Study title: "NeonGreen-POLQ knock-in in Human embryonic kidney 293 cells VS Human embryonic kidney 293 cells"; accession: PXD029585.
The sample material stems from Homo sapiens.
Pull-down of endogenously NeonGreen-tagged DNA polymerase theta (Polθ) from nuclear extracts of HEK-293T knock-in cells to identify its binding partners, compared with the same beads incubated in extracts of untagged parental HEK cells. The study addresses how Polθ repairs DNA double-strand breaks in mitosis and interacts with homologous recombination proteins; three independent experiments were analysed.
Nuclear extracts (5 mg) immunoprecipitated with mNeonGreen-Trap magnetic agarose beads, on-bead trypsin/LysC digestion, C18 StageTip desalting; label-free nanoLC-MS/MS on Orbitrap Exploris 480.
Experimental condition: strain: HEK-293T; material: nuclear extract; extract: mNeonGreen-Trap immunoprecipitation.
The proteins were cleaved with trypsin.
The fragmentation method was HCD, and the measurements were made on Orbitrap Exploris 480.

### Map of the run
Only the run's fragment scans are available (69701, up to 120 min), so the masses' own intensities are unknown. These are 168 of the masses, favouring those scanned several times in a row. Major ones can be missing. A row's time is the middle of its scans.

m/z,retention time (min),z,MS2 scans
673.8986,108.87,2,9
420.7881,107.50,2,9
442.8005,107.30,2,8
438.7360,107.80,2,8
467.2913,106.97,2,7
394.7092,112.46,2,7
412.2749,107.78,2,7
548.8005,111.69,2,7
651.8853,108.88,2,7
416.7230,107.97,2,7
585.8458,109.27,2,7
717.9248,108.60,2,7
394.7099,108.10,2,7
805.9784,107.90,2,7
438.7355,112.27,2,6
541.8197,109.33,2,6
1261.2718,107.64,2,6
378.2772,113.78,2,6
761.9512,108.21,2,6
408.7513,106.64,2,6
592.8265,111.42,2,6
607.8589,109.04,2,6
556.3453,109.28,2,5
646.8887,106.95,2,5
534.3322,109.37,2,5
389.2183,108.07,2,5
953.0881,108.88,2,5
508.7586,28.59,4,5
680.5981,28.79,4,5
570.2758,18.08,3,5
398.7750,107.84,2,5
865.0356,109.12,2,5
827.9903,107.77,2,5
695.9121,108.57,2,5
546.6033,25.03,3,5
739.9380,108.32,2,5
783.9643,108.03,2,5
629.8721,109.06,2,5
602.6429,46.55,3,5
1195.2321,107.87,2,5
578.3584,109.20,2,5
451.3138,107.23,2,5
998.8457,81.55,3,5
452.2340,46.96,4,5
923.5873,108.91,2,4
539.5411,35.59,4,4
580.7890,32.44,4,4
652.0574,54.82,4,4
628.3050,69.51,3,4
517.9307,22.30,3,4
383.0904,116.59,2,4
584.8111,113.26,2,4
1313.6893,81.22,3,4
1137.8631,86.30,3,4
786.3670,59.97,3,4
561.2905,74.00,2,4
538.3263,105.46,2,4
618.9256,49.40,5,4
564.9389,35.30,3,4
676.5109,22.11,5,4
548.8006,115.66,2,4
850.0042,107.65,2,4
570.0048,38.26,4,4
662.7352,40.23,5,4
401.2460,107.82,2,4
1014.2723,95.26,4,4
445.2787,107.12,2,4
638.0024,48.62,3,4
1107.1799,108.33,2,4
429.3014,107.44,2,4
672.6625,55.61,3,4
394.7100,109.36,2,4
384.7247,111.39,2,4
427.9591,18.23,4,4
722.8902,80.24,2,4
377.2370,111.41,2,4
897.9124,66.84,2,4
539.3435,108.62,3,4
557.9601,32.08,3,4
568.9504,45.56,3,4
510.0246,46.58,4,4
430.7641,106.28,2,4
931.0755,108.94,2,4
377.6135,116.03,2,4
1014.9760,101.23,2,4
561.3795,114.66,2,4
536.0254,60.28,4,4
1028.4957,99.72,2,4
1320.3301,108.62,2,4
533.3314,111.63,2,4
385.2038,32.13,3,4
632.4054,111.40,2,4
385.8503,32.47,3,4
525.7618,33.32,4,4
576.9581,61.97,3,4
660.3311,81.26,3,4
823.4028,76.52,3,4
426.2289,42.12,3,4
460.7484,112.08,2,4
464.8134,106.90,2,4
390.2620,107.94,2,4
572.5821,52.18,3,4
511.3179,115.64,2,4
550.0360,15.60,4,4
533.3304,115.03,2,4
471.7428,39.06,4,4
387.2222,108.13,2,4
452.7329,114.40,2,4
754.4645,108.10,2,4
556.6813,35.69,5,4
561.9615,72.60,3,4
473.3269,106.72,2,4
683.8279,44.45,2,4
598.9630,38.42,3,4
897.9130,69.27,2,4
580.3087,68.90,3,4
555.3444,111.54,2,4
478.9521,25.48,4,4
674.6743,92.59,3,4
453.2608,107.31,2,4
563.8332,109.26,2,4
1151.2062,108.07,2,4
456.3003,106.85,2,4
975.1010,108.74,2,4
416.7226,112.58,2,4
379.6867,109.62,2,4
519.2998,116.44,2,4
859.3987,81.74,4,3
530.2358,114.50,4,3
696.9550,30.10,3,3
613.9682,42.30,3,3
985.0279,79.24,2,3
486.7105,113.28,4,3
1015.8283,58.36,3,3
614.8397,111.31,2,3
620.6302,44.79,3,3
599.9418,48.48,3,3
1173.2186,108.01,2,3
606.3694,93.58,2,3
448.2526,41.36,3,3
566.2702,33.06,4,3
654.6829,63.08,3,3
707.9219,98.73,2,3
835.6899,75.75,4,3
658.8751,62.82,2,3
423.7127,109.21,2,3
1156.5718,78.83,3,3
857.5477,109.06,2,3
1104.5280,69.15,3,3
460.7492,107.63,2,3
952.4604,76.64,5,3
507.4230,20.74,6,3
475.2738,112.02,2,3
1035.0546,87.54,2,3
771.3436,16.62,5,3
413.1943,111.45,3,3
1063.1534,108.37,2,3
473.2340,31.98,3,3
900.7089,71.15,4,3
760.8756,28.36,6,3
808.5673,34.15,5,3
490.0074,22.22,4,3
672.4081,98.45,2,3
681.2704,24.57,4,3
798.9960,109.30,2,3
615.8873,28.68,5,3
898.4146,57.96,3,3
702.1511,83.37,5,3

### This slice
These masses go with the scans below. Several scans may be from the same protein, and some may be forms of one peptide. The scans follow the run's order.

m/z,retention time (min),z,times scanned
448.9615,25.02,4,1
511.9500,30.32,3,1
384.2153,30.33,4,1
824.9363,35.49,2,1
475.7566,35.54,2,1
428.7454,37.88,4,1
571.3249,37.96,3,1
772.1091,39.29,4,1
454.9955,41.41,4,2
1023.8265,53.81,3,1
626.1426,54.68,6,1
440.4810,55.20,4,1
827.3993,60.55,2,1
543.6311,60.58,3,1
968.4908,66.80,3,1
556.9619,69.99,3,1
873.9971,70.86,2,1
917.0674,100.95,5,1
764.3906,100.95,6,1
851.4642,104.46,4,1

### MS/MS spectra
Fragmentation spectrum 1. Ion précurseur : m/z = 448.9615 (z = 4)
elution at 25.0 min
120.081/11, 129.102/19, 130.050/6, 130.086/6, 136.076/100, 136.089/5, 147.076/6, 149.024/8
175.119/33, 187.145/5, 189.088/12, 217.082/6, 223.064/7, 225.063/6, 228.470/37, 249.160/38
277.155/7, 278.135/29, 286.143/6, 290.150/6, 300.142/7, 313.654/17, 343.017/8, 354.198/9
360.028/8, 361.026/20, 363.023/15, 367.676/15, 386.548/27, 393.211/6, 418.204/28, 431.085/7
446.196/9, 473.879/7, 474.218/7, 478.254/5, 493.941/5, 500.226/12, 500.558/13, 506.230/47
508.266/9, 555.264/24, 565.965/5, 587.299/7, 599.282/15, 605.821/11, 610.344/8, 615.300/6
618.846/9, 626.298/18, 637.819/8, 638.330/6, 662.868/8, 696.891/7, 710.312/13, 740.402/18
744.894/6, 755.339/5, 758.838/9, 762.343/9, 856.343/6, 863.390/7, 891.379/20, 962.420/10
Identified fragments:
- imm(Y), 136.08
- y1+, 175.12
- a2+, 249.16
- b2+, 277.16
- y4++, 278.14
- y2+, 290.15
- y5++, 313.65
- y3+, 418.20
- y11+++, 473.88
- y11+++ isotope, 474.22
- y12+++, 506.23
- y4+, 555.26
- internal-PSREE, 599.28
- y5+, 626.30
- y11++, 710.31
- y6+, 755.34
- y12++, 758.84
- internal-PSREEY, 762.34
Call: IYPSREEYEAHQDR (99%)
Protein: E3 ubiquitin-protein ligase RING1 (RING1, Q06587)

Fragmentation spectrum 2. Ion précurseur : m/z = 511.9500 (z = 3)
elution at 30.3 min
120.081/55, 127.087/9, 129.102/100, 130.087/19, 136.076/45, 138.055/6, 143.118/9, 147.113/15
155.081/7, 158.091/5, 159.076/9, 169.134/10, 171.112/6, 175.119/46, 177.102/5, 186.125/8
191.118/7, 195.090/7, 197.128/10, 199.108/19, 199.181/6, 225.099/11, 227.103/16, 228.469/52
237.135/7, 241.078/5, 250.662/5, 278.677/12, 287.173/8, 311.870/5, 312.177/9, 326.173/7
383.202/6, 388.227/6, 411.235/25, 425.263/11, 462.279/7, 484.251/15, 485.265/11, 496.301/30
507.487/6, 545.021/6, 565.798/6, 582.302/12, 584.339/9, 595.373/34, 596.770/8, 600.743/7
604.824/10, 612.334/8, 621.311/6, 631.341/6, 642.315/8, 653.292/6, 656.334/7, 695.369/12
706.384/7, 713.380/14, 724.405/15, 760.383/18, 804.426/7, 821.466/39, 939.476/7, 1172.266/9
Identified fragments:
- y1-NH3+, 158.09
- b2+, 159.08
- y1+, 175.12
- b3+, 287.17
- y2+, 312.18
- internal-PVE, 326.17
- y7++, 411.24
- y3+, 425.26
- b5+, 485.27
- y4+, 496.30
- b6+, 584.34
- y5+, 595.37
- b7-H2O+, 695.37
- b7+, 713.38
- y6+, 724.41
- y7-NH3+, 804.43
- y7+, 821.47
- b9+, 939.48
Call: TGKTPVEPEVAIHR (99%)
Protein: Small ribosomal subunit protein uS10 (RPS20, P60866)

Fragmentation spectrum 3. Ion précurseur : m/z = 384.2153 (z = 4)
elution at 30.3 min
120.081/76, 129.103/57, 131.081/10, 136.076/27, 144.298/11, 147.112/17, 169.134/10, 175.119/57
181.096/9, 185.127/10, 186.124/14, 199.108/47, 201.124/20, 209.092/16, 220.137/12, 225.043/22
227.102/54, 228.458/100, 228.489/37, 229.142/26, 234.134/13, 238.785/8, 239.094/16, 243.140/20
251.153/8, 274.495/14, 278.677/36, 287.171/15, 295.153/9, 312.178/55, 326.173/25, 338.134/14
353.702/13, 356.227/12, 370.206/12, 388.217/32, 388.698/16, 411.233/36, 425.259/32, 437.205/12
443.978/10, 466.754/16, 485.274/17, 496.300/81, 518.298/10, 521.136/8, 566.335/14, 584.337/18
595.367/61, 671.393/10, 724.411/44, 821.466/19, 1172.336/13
The same neutral mass as scan 2, in a different charge state and at about the same time. Shared peaks include scan 2's y1+, y2+, y3+, y4+, y5+, y6+, y7+ and y7++.
Identified fragments:
- a2+, 131.08
- y1+, 175.12
- internal-TP-H2O, 181.10
- internal-AI, 185.13
- internal-GK, 186.12
- internal-TP, 199.11
- internal-EP-H2O, 209.09
- internal-EP, 227.10
- b5-H2O++, 234.13
- b5++, 243.14
- internal-IH, 251.15
- y7+++, 274.50
- b3+, 287.17
- y2-NH3+, 295.15
- y2+, 312.18
- internal-PVE, 326.17
- y6-H2O++, 353.70
- b4-H2O+, 370.21
- b4+, 388.22
- y7++, 411.23
- y3+, 425.26
- y8-H2O++, 466.75
- b5+, 485.27
- y4+, 496.30
- b6-H2O+, 566.34
- b6+, 584.34
- y5+, 595.37
- y6+, 724.41
- y7+, 821.47
Call: TGKTPVEPEVAIHR (99%)
Protein: Small ribosomal subunit protein uS10 (RPS20, P60866)

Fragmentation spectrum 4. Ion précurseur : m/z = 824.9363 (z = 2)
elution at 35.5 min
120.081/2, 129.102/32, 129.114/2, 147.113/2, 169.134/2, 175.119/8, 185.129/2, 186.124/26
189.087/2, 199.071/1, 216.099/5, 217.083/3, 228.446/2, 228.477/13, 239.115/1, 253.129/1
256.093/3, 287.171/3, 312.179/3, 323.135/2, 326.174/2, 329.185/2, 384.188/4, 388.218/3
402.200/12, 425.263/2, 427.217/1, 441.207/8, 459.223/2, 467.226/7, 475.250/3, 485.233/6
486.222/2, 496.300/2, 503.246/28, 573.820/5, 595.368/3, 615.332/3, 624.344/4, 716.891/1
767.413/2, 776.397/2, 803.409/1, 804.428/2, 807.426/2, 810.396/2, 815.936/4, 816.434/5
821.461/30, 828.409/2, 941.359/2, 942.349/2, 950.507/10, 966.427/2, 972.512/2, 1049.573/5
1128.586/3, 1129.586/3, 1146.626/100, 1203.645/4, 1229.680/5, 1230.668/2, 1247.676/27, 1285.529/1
Relative to scan 3, this peptide measures about 115.03 Da heavier. The peaks in common include that scan's y1+, y2+, y3+, y4+, y5+ and y7+. Moved by the same mass: that scan's b3+ to 402.20 (b4+ here), b4+ to 503.25 (b5+ here).
Identified fragments:
- imm(R), 129.11
- y1+, 175.12
- internal-AI, 185.13
- internal-GK, 186.12
- a2+, 189.09
- b2-H2O+, 199.07
- b2+, 217.08
- b3-H2O+, 256.09
- internal-TGK, 287.17
- y2+, 312.18
- internal-PVE, 326.17
- b4-H2O+, 384.19
- internal-TGKT, 388.22
- b4+, 402.20
- y3+, 425.26
- internal-TPVE, 427.22
- a5+, 475.25
- b5-H2O+, 485.23
- b5-NH3+, 486.22
- y4+, 496.30
- b5+, 503.25
- y10++, 573.82
- y5+, 595.37
- y11-H2O++, 615.33
- y11++, 624.34
- y13++, 716.89
- y14++, 767.41
- y7-NH3+, 804.43
- b8-H2O+, 810.40
- prec-H2O++, 815.94
- prec-NH3++, 816.43
- y7+, 821.46
- b8+, 828.41
- y8+, 950.51
- y9+, 1049.57
- y10-NH3+, 1129.59
- y10+, 1146.63
- y11-H2O+, 1229.68
- y11+, 1247.68
Call: DTGKTPVEPEVAIHR (99%)
Protein: Small ribosomal subunit protein uS10 (RPS20, P60866)

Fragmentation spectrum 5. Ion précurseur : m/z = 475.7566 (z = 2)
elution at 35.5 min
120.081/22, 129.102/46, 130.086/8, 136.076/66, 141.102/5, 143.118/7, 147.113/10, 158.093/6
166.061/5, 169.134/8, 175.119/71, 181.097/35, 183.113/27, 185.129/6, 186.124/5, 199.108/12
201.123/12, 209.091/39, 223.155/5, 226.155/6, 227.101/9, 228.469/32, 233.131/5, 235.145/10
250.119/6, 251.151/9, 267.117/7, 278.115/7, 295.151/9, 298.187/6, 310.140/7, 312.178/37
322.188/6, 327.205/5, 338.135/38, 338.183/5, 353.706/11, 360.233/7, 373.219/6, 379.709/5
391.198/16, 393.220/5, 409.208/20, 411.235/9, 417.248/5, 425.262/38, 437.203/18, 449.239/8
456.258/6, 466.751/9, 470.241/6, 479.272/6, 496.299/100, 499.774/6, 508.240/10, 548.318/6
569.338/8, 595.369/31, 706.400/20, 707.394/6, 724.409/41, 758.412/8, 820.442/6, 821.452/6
Against scan 2, the neutral mass is about 583.33 Da lighter. Shared peaks include scan 2's y1+, y2+, y3+, y4+, y5+, y6+ and y7++.
Identified fragments:
- y1-NH3+, 158.09
- y1+, 175.12
- internal-AI, 185.13
- a2+, 199.11
- b2-H2O+, 209.09
- internal-IH-CO, 223.16
- b2+, 227.10
- internal-IH, 251.15
- y2-NH3+, 295.15
- y5++, 298.19
- y2+, 312.18
- internal-AIH, 322.19
- b3-H2O+, 338.14
- y6-H2O++, 353.71
- y7++, 411.24
- y3+, 425.26
- b4-H2O+, 437.20
- prec-H2O++, 466.75
- y4-NH3+, 479.27
- y4+, 496.30
- b5-H2O+, 508.24
- y5+, 595.37
- y6-H2O+, 706.40
- y6+, 724.41
Call: EPEVAIHR (99%)
Protein: Small ribosomal subunit protein uS10 (RPS20, P60866)

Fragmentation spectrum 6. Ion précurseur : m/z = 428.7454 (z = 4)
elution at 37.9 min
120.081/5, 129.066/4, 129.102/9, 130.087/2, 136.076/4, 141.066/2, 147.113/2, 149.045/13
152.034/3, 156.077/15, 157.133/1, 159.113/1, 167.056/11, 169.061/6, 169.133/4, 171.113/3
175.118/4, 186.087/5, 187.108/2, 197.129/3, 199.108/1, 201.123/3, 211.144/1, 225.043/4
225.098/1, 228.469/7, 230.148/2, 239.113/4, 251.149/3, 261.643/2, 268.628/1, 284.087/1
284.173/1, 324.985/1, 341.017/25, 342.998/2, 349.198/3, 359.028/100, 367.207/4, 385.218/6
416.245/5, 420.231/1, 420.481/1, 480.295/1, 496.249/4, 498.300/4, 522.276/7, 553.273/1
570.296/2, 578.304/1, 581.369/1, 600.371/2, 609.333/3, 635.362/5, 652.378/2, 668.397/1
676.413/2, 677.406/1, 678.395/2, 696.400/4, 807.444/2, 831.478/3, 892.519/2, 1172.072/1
Identified fragments:
- y1+, 156.08
- b2-NH3+, 169.06
- b2+, 186.09
- y4++, 261.64
- b3-NH3+, 284.09
- y2+, 284.17
- y3-H2O+, 367.21
- y3+, 385.22
- y7++, 416.25
- y4+, 522.28
- b5-NH3+, 553.27
- b5+, 570.30
- y5+, 635.36
- y7+, 831.48
Call: GQDIRIPTPVIHTKH (99%)
Protein: Creatine kinase U-type, mitochondrial (CKMT1A, P12532)

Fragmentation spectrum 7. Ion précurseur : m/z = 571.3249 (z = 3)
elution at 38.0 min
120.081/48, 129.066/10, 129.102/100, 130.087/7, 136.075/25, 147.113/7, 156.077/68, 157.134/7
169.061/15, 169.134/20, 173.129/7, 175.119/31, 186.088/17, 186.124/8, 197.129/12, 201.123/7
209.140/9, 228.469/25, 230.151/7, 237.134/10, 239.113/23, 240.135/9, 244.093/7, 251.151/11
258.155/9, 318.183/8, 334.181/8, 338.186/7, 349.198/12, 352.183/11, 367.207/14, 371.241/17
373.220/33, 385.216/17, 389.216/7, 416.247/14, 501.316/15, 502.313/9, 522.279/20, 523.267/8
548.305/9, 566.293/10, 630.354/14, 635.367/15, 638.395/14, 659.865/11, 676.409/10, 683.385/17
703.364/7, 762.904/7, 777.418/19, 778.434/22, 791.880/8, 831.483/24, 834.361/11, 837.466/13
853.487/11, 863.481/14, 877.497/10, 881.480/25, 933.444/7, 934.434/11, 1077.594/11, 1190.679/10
The same neutral mass as scan 6, at another charge and at about the same time. The peaks in common include that scan's b2+, y1+, y3+, y4+, y5+, y7+ and y7++.
Identified fragments:
- y1+, 156.08
- b2-NH3+, 169.06
- b2+, 186.09
- y5++, 318.18
- y3-H2O+, 367.21
- y3+, 385.22
- y7++, 416.25
- y4+, 522.28
- y5+, 635.37
- internal-PVIHTK, 676.41
- b6+, 683.39
- y7+, 831.48
- a8+, 853.49
- b8-H2O+, 863.48
- b8+, 881.48
- b10+, 1077.59
- b11+, 1190.68
Call: GQDIRIPTPVIHTKH (99%)
Protein: Creatine kinase U-type, mitochondrial (CKMT1A, P12532)

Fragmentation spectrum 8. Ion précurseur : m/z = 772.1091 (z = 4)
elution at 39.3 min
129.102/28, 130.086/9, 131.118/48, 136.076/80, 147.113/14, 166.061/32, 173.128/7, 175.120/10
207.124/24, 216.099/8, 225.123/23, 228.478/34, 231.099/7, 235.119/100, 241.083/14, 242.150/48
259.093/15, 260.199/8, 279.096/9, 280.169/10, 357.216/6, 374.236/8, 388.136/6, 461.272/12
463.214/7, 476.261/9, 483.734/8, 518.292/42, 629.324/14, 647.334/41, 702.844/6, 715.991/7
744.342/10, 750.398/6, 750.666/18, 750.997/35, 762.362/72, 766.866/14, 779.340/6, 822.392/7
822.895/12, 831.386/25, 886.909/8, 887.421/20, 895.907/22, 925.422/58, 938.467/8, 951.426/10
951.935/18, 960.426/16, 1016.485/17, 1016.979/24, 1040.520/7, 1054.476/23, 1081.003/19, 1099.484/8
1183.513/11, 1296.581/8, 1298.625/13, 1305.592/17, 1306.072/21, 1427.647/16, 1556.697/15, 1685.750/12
Identified fragments:
- y1-H2O+, 129.10
- y1-NH3+, 130.09
- imm(Y), 136.08
- y1+, 147.11
- internal-PH-CO, 207.12
- b2-NH3+, 225.12
- internal-EE-CO, 231.10
- internal-PH, 235.12
- internal-EE-H2O, 241.08
- b2+, 242.15
- internal-EE, 259.09
- y2+, 260.20
- internal-YD, 279.10
- y3-NH3+, 357.22
- y3+, 374.24
- internal-EEE, 388.14
- y4+, 461.27
- y8++, 463.21
- b4+, 476.26
- y5+, 518.29
- y6-H2O+, 629.32
- y6+, 647.33
- y7-H2O+, 744.34
- y7+, 762.36
- b15++, 887.42
- y8+, 925.42
- b17++, 1016.49
- b17++ isotope, 1016.98
- y9+, 1054.48
- b18++, 1081.00
- y10+, 1183.51
- y22-H2O++, 1296.58
- y22++, 1305.59
Call: LQPHPGLEKKEEEEEEEEYDEGSNLK (99%)
Protein: Malectin (MLEC, Q14165)

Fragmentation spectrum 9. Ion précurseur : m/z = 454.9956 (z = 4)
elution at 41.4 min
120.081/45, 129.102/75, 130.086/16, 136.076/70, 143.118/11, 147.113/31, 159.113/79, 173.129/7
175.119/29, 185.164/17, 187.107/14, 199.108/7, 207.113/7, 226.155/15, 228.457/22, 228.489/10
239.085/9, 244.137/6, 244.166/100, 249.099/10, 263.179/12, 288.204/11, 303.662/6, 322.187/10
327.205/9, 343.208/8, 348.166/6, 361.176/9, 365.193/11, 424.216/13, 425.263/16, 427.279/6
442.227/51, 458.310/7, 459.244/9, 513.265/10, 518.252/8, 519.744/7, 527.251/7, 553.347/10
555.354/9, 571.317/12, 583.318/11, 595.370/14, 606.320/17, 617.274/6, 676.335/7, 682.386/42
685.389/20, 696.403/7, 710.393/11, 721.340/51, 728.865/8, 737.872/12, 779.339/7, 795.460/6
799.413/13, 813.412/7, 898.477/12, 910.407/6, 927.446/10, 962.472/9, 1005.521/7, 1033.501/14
Identified fragments:
- y1-H2O+, 129.10
- y1-NH3+, 130.09
- imm(Y), 136.08
- y1+, 147.11
- a2+, 159.11
- b2+, 187.11
- internal-PT, 199.11
- y2-H2O+, 226.16
- y2+, 244.17
- internal-PTK, 327.21
- b3+, 343.21
- internal-PTKD, 442.23
- b5+, 553.35
- y5-NH3+, 571.32
- b11-H2O++, 606.32
- b6+, 682.39
- y6+, 685.39
- y13-H2O++, 728.87
- y13++, 737.87
- b7+, 795.46
- b8+, 898.48
Call: VSRPLELCYAPTKDPK (99%)
Protein: E3 ubiquitin-protein ligase RING1 (RING1, Q06587)

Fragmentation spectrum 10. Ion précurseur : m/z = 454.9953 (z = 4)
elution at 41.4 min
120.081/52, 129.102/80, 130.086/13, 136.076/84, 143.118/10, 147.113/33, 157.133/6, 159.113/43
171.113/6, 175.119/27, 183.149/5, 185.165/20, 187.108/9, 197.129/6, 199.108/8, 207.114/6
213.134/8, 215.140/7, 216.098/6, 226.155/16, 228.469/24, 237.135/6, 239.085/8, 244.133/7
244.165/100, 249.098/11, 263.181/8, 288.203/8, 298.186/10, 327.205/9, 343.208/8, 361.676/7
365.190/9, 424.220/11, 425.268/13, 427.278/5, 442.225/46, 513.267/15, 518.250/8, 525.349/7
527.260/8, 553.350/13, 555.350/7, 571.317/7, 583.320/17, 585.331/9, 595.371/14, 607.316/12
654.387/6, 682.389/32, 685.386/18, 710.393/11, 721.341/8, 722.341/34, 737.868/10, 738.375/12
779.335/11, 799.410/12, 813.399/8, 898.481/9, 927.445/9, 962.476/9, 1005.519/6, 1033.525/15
Same precursor as scan 9 and at about the same time. Shared peaks include that scan's b2+, b3+, b5+, b6+, b8+, y1+, y2+ and y6+.
Identified fragments:
- y1-H2O+, 129.10
- y1-NH3+, 130.09
- imm(Y), 136.08
- y1+, 147.11
- a2+, 159.11
- b2+, 187.11
- y2-H2O+, 226.16
- y2+, 244.17
- internal-PTK, 327.21
- b3+, 343.21
- a5+, 525.35
- b5+, 553.35
- b6+, 682.39
- y6+, 685.39
- b8+, 898.48
Call: VSRPLELCYAPTKDPK (99%)
Protein: E3 ubiquitin-protein ligase RING1 (RING1, Q06587)

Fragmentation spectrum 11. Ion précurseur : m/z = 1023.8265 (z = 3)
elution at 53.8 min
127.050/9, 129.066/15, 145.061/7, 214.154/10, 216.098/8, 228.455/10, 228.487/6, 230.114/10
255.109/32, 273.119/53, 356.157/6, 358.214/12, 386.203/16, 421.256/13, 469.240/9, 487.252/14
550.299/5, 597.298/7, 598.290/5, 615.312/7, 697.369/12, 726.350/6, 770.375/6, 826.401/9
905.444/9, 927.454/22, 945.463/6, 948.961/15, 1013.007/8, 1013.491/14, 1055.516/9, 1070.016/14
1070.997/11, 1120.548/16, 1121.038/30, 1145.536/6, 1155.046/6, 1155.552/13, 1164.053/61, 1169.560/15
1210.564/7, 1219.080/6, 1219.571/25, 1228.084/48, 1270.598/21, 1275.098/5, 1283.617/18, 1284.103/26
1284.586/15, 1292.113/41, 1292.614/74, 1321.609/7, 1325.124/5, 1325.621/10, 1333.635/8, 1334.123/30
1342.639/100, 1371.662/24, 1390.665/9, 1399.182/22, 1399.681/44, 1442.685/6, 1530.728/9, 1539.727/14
Identified fragments:
- b2-H2O+, 127.05
- b2+, 145.06
- internal-SQ, 216.10
- internal-TQ, 230.11
- b3-H2O+, 255.11
- b3+, 273.12
- b4+, 386.20
- y3+, 421.26
- b5-H2O+, 469.24
- b5+, 487.25
- y4+, 550.30
- b6-H2O+, 597.30
- b6-NH3+, 598.29
- b6+, 615.31
- y5+, 697.37
- b7-NH3+, 726.35
- y13++, 770.38
- y6+, 826.40
- y15++, 905.44
- y7+, 927.45
- y16++, 948.96
- y8+, 1055.52
- y18++, 1070.02
- y19++, 1120.55
- y20-H2O++, 1155.05
- b11-H2O+, 1155.55
- y20++, 1164.05
- y9+, 1169.56
- y21-H2O++, 1219.08
- y21-NH3++, 1219.57
- y21++, 1228.08
- y10+, 1270.60
- y22++, 1292.11
- y22++ isotope, 1292.61
- b24++, 1325.12
- b24++ isotope, 1325.62
- y23-H2O++, 1333.64
- y23-NH3++, 1334.12
- y23++, 1342.64
- y11+, 1371.66
- y24-NH3++, 1390.67
- y24++, 1399.18
- y24++ isotope, 1399.68
- y12+, 1442.69
- b14+, 1530.73
- y13+, 1539.73
Call: GSQITQQSTNQSRNPATTNQTEFERVF (99%)
Protein: Cyclin-dependent kinase 9 (CDK9, P50750)

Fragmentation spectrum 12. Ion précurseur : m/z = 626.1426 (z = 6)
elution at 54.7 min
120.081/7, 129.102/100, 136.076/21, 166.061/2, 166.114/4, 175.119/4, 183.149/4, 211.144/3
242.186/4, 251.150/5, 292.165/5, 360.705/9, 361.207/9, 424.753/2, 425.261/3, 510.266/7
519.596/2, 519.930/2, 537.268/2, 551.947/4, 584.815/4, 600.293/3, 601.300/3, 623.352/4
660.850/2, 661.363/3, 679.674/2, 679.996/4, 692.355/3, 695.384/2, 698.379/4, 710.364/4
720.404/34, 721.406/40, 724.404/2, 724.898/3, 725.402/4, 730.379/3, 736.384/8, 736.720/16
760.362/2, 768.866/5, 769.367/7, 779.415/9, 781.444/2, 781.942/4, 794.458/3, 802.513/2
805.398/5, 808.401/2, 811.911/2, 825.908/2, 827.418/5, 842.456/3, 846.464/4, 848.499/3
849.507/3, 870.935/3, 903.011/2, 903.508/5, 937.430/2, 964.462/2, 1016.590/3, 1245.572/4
Identified fragments:
- imm(F), 120.08
- y2++, 166.11
- y1+, 175.12
- b2+, 251.15
- y14+++, 519.60
- y14+++ isotope, 519.93
- y15+++, 551.95
- y13++, 710.36
- y7-H2O+, 760.36
- y15++, 827.42
- y16++, 870.94
Call: LHSFESHKDEIFQVQWSPHNETILASSGTDRR (60%)
Protein: Histone-binding protein RBBP4 (RBBP4, Q09028), if the peptide is right
Probably mixed in: YKDGTELELKENDIKPLTSFR, charge 4, m/z 624.83; its peaks: b2+ 292.17, y4+ 510.27, y5+ 623.35, y6+ 720.40, y7+ 848.50

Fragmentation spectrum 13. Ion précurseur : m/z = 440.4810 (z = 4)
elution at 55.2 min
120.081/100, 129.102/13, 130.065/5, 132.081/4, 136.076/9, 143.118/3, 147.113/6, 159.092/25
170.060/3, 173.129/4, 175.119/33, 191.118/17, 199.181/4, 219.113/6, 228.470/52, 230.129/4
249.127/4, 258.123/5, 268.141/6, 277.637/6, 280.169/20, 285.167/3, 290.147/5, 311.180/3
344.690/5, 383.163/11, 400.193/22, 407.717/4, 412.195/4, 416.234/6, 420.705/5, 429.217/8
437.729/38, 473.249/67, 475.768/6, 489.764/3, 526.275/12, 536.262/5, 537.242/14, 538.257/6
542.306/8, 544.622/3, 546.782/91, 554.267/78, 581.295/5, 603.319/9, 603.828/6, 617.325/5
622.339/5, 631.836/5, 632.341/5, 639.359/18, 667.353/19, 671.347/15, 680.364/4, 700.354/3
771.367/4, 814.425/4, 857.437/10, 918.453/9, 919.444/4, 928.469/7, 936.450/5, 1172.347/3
Identified fragments:
- imm(F), 120.08
- imm(W), 159.09
- y1+, 175.12
- internal-FA-CO, 191.12
- internal-FA, 219.11
- y5+++, 230.13
- b4++, 249.13
- internal-AW, 258.12
- b2-NH3+, 268.14
- b5++, 277.64
- y4++, 280.17
- b2+, 285.17
- y2+, 290.15
- y5++, 344.69
- b3-NH3+, 383.16
- b3+, 400.19
- b7++, 407.72
- y3-NH3+, 429.22
- y6++, 437.73
- y7++, 473.25
- a5+, 526.28
- b5-NH3+, 537.24
- y4-NH3+, 542.31
- y8++, 546.78
- b5+, 554.27
- y9++, 603.32
- y10++, 631.84
- y10++ isotope, 632.34
- a6+, 639.36
- b6+, 667.35
- y5-NH3+, 671.35
- y11++, 680.36
- b7+, 814.43
- y7-NH3+, 928.47
Call: QRDPGIFAWEIRDR (99%)
Protein: Paired box protein Pax-9 (PAX9, P55771)

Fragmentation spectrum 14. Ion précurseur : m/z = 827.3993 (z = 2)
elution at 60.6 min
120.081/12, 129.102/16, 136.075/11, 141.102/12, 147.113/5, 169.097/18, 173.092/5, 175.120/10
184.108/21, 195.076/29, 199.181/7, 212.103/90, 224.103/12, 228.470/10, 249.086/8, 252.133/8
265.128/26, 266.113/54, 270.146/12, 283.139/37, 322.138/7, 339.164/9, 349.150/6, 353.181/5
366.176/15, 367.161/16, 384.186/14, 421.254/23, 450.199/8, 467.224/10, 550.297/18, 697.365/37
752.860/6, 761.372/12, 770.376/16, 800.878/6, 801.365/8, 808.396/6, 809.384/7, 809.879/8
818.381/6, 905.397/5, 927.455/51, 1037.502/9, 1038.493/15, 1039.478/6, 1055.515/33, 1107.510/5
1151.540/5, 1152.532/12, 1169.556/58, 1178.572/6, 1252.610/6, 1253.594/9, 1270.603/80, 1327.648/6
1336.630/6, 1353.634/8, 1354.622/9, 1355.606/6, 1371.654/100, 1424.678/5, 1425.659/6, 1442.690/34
Relative to scan 11, the neutral mass is about 1415.67 Da lighter. Shared peaks include that scan's y5+, y7+, y8+, y9+, y10+, y11+, y12+ and y13++.
Identified fragments:
- imm(F), 120.08
- internal-PA-CO, 141.10
- internal-PA, 169.10
- internal-AT, 173.09
- a2+, 184.11
- b2-NH3+, 195.08
- b2+, 212.10
- internal-PAT-H2O, 252.13
- b3-H2O+, 265.13
- b3-NH3+, 266.11
- internal-PAT, 270.15
- b3+, 283.14
- b4-H2O+, 366.18
- b4-NH3+, 367.16
- b4+, 384.19
- y3+, 421.25
- b5-H2O+, 467.22
- y4+, 550.30
- y5+, 697.37
- y13-H2O++, 761.37
- y13++, 770.38
- y6-H2O+, 808.40
- y6-NH3+, 809.38
- y7+, 927.46
- y8-H2O+, 1037.50
- y8-NH3+, 1038.49
- y8+, 1055.52
- y9-H2O+, 1151.54
- y9-NH3+, 1152.53
- y9+, 1169.56
- y10+, 1270.60
- y11-H2O+, 1353.63
- y11-NH3+, 1354.62
- y11+, 1371.65
- y12-H2O+, 1424.68
- y12-NH3+, 1425.66
- y12+, 1442.69
Call: NPATTNQTEFERVF (99%)
Protein: Cyclin-dependent kinase 9 (CDK9, P50750)

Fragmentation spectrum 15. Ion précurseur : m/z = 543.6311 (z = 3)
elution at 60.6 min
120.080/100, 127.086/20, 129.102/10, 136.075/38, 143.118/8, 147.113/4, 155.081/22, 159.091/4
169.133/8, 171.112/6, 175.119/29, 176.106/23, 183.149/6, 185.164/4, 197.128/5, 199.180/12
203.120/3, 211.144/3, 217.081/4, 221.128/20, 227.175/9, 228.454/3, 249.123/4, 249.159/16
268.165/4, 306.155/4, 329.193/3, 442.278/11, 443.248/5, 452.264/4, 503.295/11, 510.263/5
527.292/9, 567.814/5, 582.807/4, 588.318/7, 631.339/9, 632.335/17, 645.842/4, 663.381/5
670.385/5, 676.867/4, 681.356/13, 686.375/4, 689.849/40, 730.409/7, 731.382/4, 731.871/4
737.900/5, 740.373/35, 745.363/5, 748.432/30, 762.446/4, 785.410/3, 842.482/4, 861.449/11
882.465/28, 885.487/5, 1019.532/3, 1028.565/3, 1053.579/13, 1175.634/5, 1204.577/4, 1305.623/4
Identified fragments:
- a2+, 127.09
- b2+, 155.08
- y1+, 175.12
- b3+, 268.17
- y3+, 329.19
- y4+, 442.28
- y9++, 510.26
- y12++, 645.84
- y6+, 670.39
- y13++, 681.36
- y14++, 737.90
- y7+, 785.41
- y8+, 882.47
- y9+, 1019.53
Call: GPLATGLHPDLDLPGR (99%)
Protein: Zinc finger protein GLIS1 (GLIS1, Q8NBF1)

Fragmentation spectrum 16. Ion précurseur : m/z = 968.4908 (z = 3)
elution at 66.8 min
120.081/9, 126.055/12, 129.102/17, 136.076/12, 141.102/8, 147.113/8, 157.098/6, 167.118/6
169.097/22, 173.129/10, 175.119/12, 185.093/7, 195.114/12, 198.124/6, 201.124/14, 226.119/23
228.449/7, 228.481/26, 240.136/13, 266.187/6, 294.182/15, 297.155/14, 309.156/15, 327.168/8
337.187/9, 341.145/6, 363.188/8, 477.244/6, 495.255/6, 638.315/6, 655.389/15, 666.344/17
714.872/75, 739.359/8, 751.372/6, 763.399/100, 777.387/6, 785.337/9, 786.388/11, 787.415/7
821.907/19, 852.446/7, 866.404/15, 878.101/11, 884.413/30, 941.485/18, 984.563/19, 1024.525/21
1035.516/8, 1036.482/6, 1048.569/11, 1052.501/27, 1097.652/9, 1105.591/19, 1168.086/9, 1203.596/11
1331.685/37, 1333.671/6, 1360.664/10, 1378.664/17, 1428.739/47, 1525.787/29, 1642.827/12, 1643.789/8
Identified fragments:
- y1-H2O+, 129.10
- imm(Y), 136.08
- y1+, 147.11
- internal-GV, 157.10
- internal-PP-CO, 167.12
- internal-PP, 195.11
- y2-NH3+, 201.12
- internal-GPPG, 309.16
- y14++, 666.34
- y15++, 714.87
- y16++, 763.40
- b17-H2O++, 777.39
- b11-H2O+, 1035.52
- b11-NH3+, 1036.48
- y14+, 1331.69
- b15-NH3+, 1360.66
- y15+, 1428.74
- y16+, 1525.79
Call: GDGYPGVPGPRGLPGPPGPM[+15.9949]GLRGVGDTGAK at M+1 (45%)
Protein: Collagen alpha-1(XXVIII) chain (COL28A1, Q2UY09), if the peptide is right

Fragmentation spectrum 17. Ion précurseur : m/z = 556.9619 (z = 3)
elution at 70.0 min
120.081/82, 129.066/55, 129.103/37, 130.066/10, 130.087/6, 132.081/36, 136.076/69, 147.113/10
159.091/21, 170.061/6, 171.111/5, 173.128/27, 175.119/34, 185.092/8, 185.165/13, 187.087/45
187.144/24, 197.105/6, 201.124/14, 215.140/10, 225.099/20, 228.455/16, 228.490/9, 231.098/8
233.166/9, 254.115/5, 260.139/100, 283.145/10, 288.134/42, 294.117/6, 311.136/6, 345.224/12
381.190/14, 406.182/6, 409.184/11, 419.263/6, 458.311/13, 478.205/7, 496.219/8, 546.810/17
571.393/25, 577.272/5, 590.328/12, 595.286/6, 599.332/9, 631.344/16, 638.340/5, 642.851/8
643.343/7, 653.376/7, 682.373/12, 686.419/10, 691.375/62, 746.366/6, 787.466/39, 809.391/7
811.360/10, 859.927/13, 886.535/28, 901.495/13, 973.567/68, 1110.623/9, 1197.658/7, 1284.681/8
Identified fragments:
- imm(W), 159.09
- internal-LG, 171.11
- internal-VT-CO, 173.13
- y1+, 175.12
- internal-PS, 185.09
- internal-SH-CO, 197.11
- internal-VT, 201.12
- internal-SH, 225.10
- a2+, 260.14
- b2+, 288.13
- y3+, 345.22
- internal-PSSH, 409.18
- y4+, 458.31
- y10-H2O++, 546.81
- y5+, 571.39
- y11-H2O++, 590.33
- internal-PSSHSV, 595.29
- y11++, 599.33
- y12++, 642.85
- y13-H2O++, 682.37
- y6+, 686.42
- y13++, 691.38
- y7+, 787.47
- y8+, 886.54
- y9+, 973.57
- y10+, 1110.62
- y11+, 1197.66
- y12+, 1284.68
Call: TWPSSHSVTDILGIR (99%)
Protein: Paired box protein Pax-9 (PAX9, P55771)

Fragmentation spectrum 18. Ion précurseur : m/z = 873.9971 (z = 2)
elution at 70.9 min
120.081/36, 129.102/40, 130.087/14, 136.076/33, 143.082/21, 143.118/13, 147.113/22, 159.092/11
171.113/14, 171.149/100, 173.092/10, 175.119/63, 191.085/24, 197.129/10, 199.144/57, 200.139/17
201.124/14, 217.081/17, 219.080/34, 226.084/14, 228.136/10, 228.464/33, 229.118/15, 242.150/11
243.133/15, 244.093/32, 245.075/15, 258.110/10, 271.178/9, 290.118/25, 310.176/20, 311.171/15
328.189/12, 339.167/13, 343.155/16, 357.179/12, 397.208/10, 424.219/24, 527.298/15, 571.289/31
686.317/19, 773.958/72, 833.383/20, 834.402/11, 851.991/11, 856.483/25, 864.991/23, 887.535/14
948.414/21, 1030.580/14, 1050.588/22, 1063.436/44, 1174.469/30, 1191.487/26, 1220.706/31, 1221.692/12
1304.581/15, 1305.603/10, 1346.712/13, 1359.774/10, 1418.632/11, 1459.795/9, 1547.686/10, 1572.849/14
Identified fragments:
- imm(Y), 136.08
- a2+, 173.09
- y1+, 175.12
- internal-AGL, 242.15
- b3+, 258.11
- y2-NH3+, 271.18
- b5+, 527.30
- y15++, 773.96
- prec-H2O++, 864.99
- y9+, 887.54
- y10+, 1050.59
- y12+, 1220.71
- b14+, 1346.71
- y13-NH3+, 1359.77
- b15+, 1459.80
Call: AEGLRGIYTGLSAGLLR (99%)
Protein: Mitochondrial 2-oxoglutarate/malate carrier protein (SLC25A11, Q02978)

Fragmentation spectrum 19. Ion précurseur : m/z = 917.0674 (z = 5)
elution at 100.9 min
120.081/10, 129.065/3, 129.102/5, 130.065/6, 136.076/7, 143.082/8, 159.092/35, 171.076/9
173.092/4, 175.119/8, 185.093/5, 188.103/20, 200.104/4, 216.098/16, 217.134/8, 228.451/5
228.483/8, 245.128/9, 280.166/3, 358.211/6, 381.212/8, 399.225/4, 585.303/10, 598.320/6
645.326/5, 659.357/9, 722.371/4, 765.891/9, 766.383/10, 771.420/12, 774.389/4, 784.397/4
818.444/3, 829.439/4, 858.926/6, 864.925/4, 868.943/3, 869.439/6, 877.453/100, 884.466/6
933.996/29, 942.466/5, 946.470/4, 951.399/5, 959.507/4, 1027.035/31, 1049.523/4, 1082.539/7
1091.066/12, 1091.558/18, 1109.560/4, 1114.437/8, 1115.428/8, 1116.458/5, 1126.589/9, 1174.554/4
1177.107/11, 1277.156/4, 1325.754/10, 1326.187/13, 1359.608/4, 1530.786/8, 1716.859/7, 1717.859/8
Identified fragments:
- imm(F), 120.08
- imm(Y), 136.08
- imm(W), 159.09
- internal-TA, 173.09
- y1+, 175.12
- internal-PS, 185.09
- a2+, 188.10
- internal-AQ, 200.10
- b2+, 216.10
- internal-PF-CO, 217.13
- internal-PF, 245.13
- internal-PFL, 358.21
- internal-PSLT, 399.23
- y15+++, 585.30
- internal-PSLTAQ, 598.32
- y5+, 659.36
- y13++, 771.42
- y6+, 774.39
- b15-NH3++, 864.93
- y15-NH3++, 868.94
- y15-NH3++ isotope, 869.44
- y15++, 877.45
- y7-H2O+, 884.47
- y16++, 934.00
- b8-H2O+, 946.47
- y8+, 959.51
- y17++, 1027.04
- y18++, 1091.07
- y18++ isotope, 1091.56
- y19++, 1126.59
- y20++, 1177.11
- y22++, 1277.16
- y26-H2O++, 1530.79
Call: NTPFLYDLVMTHALEWPSLTAQWLPDVTRPEGKDFSIHR (90%)
Protein: Histone-binding protein RBBP4 (RBBP4, Q09028)

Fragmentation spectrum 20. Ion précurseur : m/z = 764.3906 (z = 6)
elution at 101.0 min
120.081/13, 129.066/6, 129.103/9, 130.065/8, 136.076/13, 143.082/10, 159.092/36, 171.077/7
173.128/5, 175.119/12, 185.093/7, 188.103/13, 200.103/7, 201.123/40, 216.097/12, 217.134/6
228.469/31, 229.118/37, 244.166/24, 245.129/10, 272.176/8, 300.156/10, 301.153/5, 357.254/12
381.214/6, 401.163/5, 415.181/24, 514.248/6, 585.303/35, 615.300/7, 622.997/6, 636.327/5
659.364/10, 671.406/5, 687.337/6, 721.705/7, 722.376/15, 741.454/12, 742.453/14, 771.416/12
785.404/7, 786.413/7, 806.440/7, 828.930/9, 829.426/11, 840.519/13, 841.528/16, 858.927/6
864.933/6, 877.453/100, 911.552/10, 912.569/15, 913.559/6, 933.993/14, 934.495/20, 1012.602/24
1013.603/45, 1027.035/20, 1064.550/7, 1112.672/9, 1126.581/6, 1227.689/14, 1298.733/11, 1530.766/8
The same neutral mass as scan 19, at another charge and at about the same time. The peaks in common include scan 19's y1+, y5+, y13++, y15++, y15+++, y16++, y17++ and y19++.
Identified fragments:
- imm(F), 120.08
- imm(Y), 136.08
- imm(W), 159.09
- y1+, 175.12
- a2+, 188.10
- b2+, 216.10
- internal-TAQ, 301.15
- y15+++, 585.30
- y16+++, 623.00
- y5+, 659.36
- y13++, 771.42
- y14++, 828.93
- y14++ isotope, 829.43
- y15++, 877.45
- y16++, 933.99
- y16++ isotope, 934.50
- y17++, 1027.04
- y19++, 1126.58
- y26-H2O++, 1530.77
Call: NTPFLYDLVMTHALEWPSLTAQWLPDVTRPEGKDFSIHR (60%)
Protein: Histone-binding protein RBBP4 (RBBP4, Q09028), if the peptide is right
Probably mixed in: DIADVTAVAEAILPK, charge 2, m/z 763.43; its peaks: b2+ 229.12, y2+ 244.17, b3+ 300.16, b4+ 415.18, b5+ 514.25, b6+ 615.30, y7+ 741.45, b8+ 785.40, y8+ 840.52, y9+ 911.55, y10+ 1012.60

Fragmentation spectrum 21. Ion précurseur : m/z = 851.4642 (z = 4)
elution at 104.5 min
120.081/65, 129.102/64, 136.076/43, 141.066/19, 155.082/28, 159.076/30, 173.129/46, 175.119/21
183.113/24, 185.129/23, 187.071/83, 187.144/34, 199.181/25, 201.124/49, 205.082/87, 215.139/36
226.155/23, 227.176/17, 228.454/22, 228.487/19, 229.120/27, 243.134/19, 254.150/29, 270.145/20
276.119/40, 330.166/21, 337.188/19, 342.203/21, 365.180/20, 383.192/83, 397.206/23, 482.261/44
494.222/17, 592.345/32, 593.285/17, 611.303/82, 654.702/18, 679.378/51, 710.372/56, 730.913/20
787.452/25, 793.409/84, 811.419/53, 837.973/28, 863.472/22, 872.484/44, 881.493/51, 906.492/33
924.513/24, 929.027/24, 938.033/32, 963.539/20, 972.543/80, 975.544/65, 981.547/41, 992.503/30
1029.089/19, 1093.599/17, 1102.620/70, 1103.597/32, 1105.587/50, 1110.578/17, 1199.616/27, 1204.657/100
Identified fragments:
- internal-PG, 155.08
- internal-SI-CO, 173.13
- internal-SI-H2O, 183.11
- internal-IA, 185.13
- y2-H2O+, 187.07
- internal-IT-CO, 187.14
- a2+, 199.18
- internal-SI, 201.12
- y2+, 205.08
- internal-IT, 215.14
- b2+, 227.18
- internal-ID, 229.12
- internal-EI, 243.13
- internal-PGV, 254.15
- y3+, 276.12
- internal-SEI, 330.17
- b3+, 342.20
- internal-EPGV, 383.19
- internal-IEPG, 397.21
- internal-PGVEV, 482.26
- b5+, 592.35
- internal-PGVEVE, 611.30
- b18+++, 654.70
- b6+, 679.38
- b13++, 730.91
- b14++, 787.45
- b15++, 837.97
- b16-H2O++, 872.48
- b16++, 881.49
- b17-H2O++, 929.03
- b17++, 938.03
- b18-H2O++, 972.54
- b18++, 981.55
- b9+, 992.50
- b19-H2O++, 1029.09
- b20-H2O++, 1093.60
- b20++, 1102.62
- b10+, 1105.59
- y12+, 1199.62
- b11+, 1204.66
Call: LIDLHSPSEIVKQITSISIEPGVEVEVTIADA (99%)
Protein: Small ribosomal subunit protein uS10 (RPS20, P60866)

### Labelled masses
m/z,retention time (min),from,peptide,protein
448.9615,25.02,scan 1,IYPSREEYEAHQDR,RING1
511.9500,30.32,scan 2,TGKTPVEPEVAIHR,RPS20
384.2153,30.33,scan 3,TGKTPVEPEVAIHR,RPS20
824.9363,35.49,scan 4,DTGKTPVEPEVAIHR,RPS20
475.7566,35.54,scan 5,EPEVAIHR,RPS20
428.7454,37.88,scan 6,GQDIRIPTPVIHTKH,CKMT1A
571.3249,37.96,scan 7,GQDIRIPTPVIHTKH,CKMT1A
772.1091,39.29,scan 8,LQPHPGLEKKEEEEEEEEYDEGSNLK,MLEC
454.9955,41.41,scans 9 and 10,VSRPLELCYAPTKDPK,RING1
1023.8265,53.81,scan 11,GSQITQQSTNQSRNPATTNQTEFERVF,CDK9
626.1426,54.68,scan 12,LHSFESHKDEIFQVQWSPHNETILASSGTDRR (uncertain),"RBBP4, if the peptide is right"
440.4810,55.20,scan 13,QRDPGIFAWEIRDR,PAX9
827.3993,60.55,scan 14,NPATTNQTEFERVF,CDK9
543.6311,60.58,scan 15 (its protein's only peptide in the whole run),GPLATGLHPDLDLPGR,GLIS1 (rests on one peptide)
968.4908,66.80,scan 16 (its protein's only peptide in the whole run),GDGYPGVPGPRGLPGPPGPM[+15.9949]GLRGVGDTGAK at M+1 (only a guess),"COL28A1, if the peptide is right (rests on one peptide)"
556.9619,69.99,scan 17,TWPSSHSVTDILGIR,PAX9
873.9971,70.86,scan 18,AEGLRGIYTGLSAGLLR,SLC25A11
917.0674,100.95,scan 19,NTPFLYDLVMTHALEWPSLTAQWLPDVTRPEGKDFSIHR,RBBP4
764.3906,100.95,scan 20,NTPFLYDLVMTHALEWPSLTAQWLPDVTRPEGKDFSIHR (uncertain),"RBBP4, if the peptide is right"
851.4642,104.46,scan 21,LIDLHSPSEIVKQITSISIEPGVEVEVTIADA,RPS20

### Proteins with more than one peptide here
- Scans 1, 9 and 10: 2 peptides of E3 ubiquitin-protein ligase RING1 (RING1, Q06587). These scans cover residues 110-123 and 391-406 of its 406 residues.
- Scans 2, 3, 4, 5 and 21: 4 peptides of Small ribosomal subunit protein uS10 (RPS20, P60866). These scans cover residues 5-19 and 88-119 of its 119 residues.
- Scans 11 and 14: 2 peptides of Cyclin-dependent kinase 9 (CDK9, P50750). These scans cover residues 346-372 of its 372 residues.
- Scans 13 and 17: 2 peptides of Paired box protein Pax-9 (PAX9, P55771). These scans cover residues 92-105 and 191-205 of its 341 residues.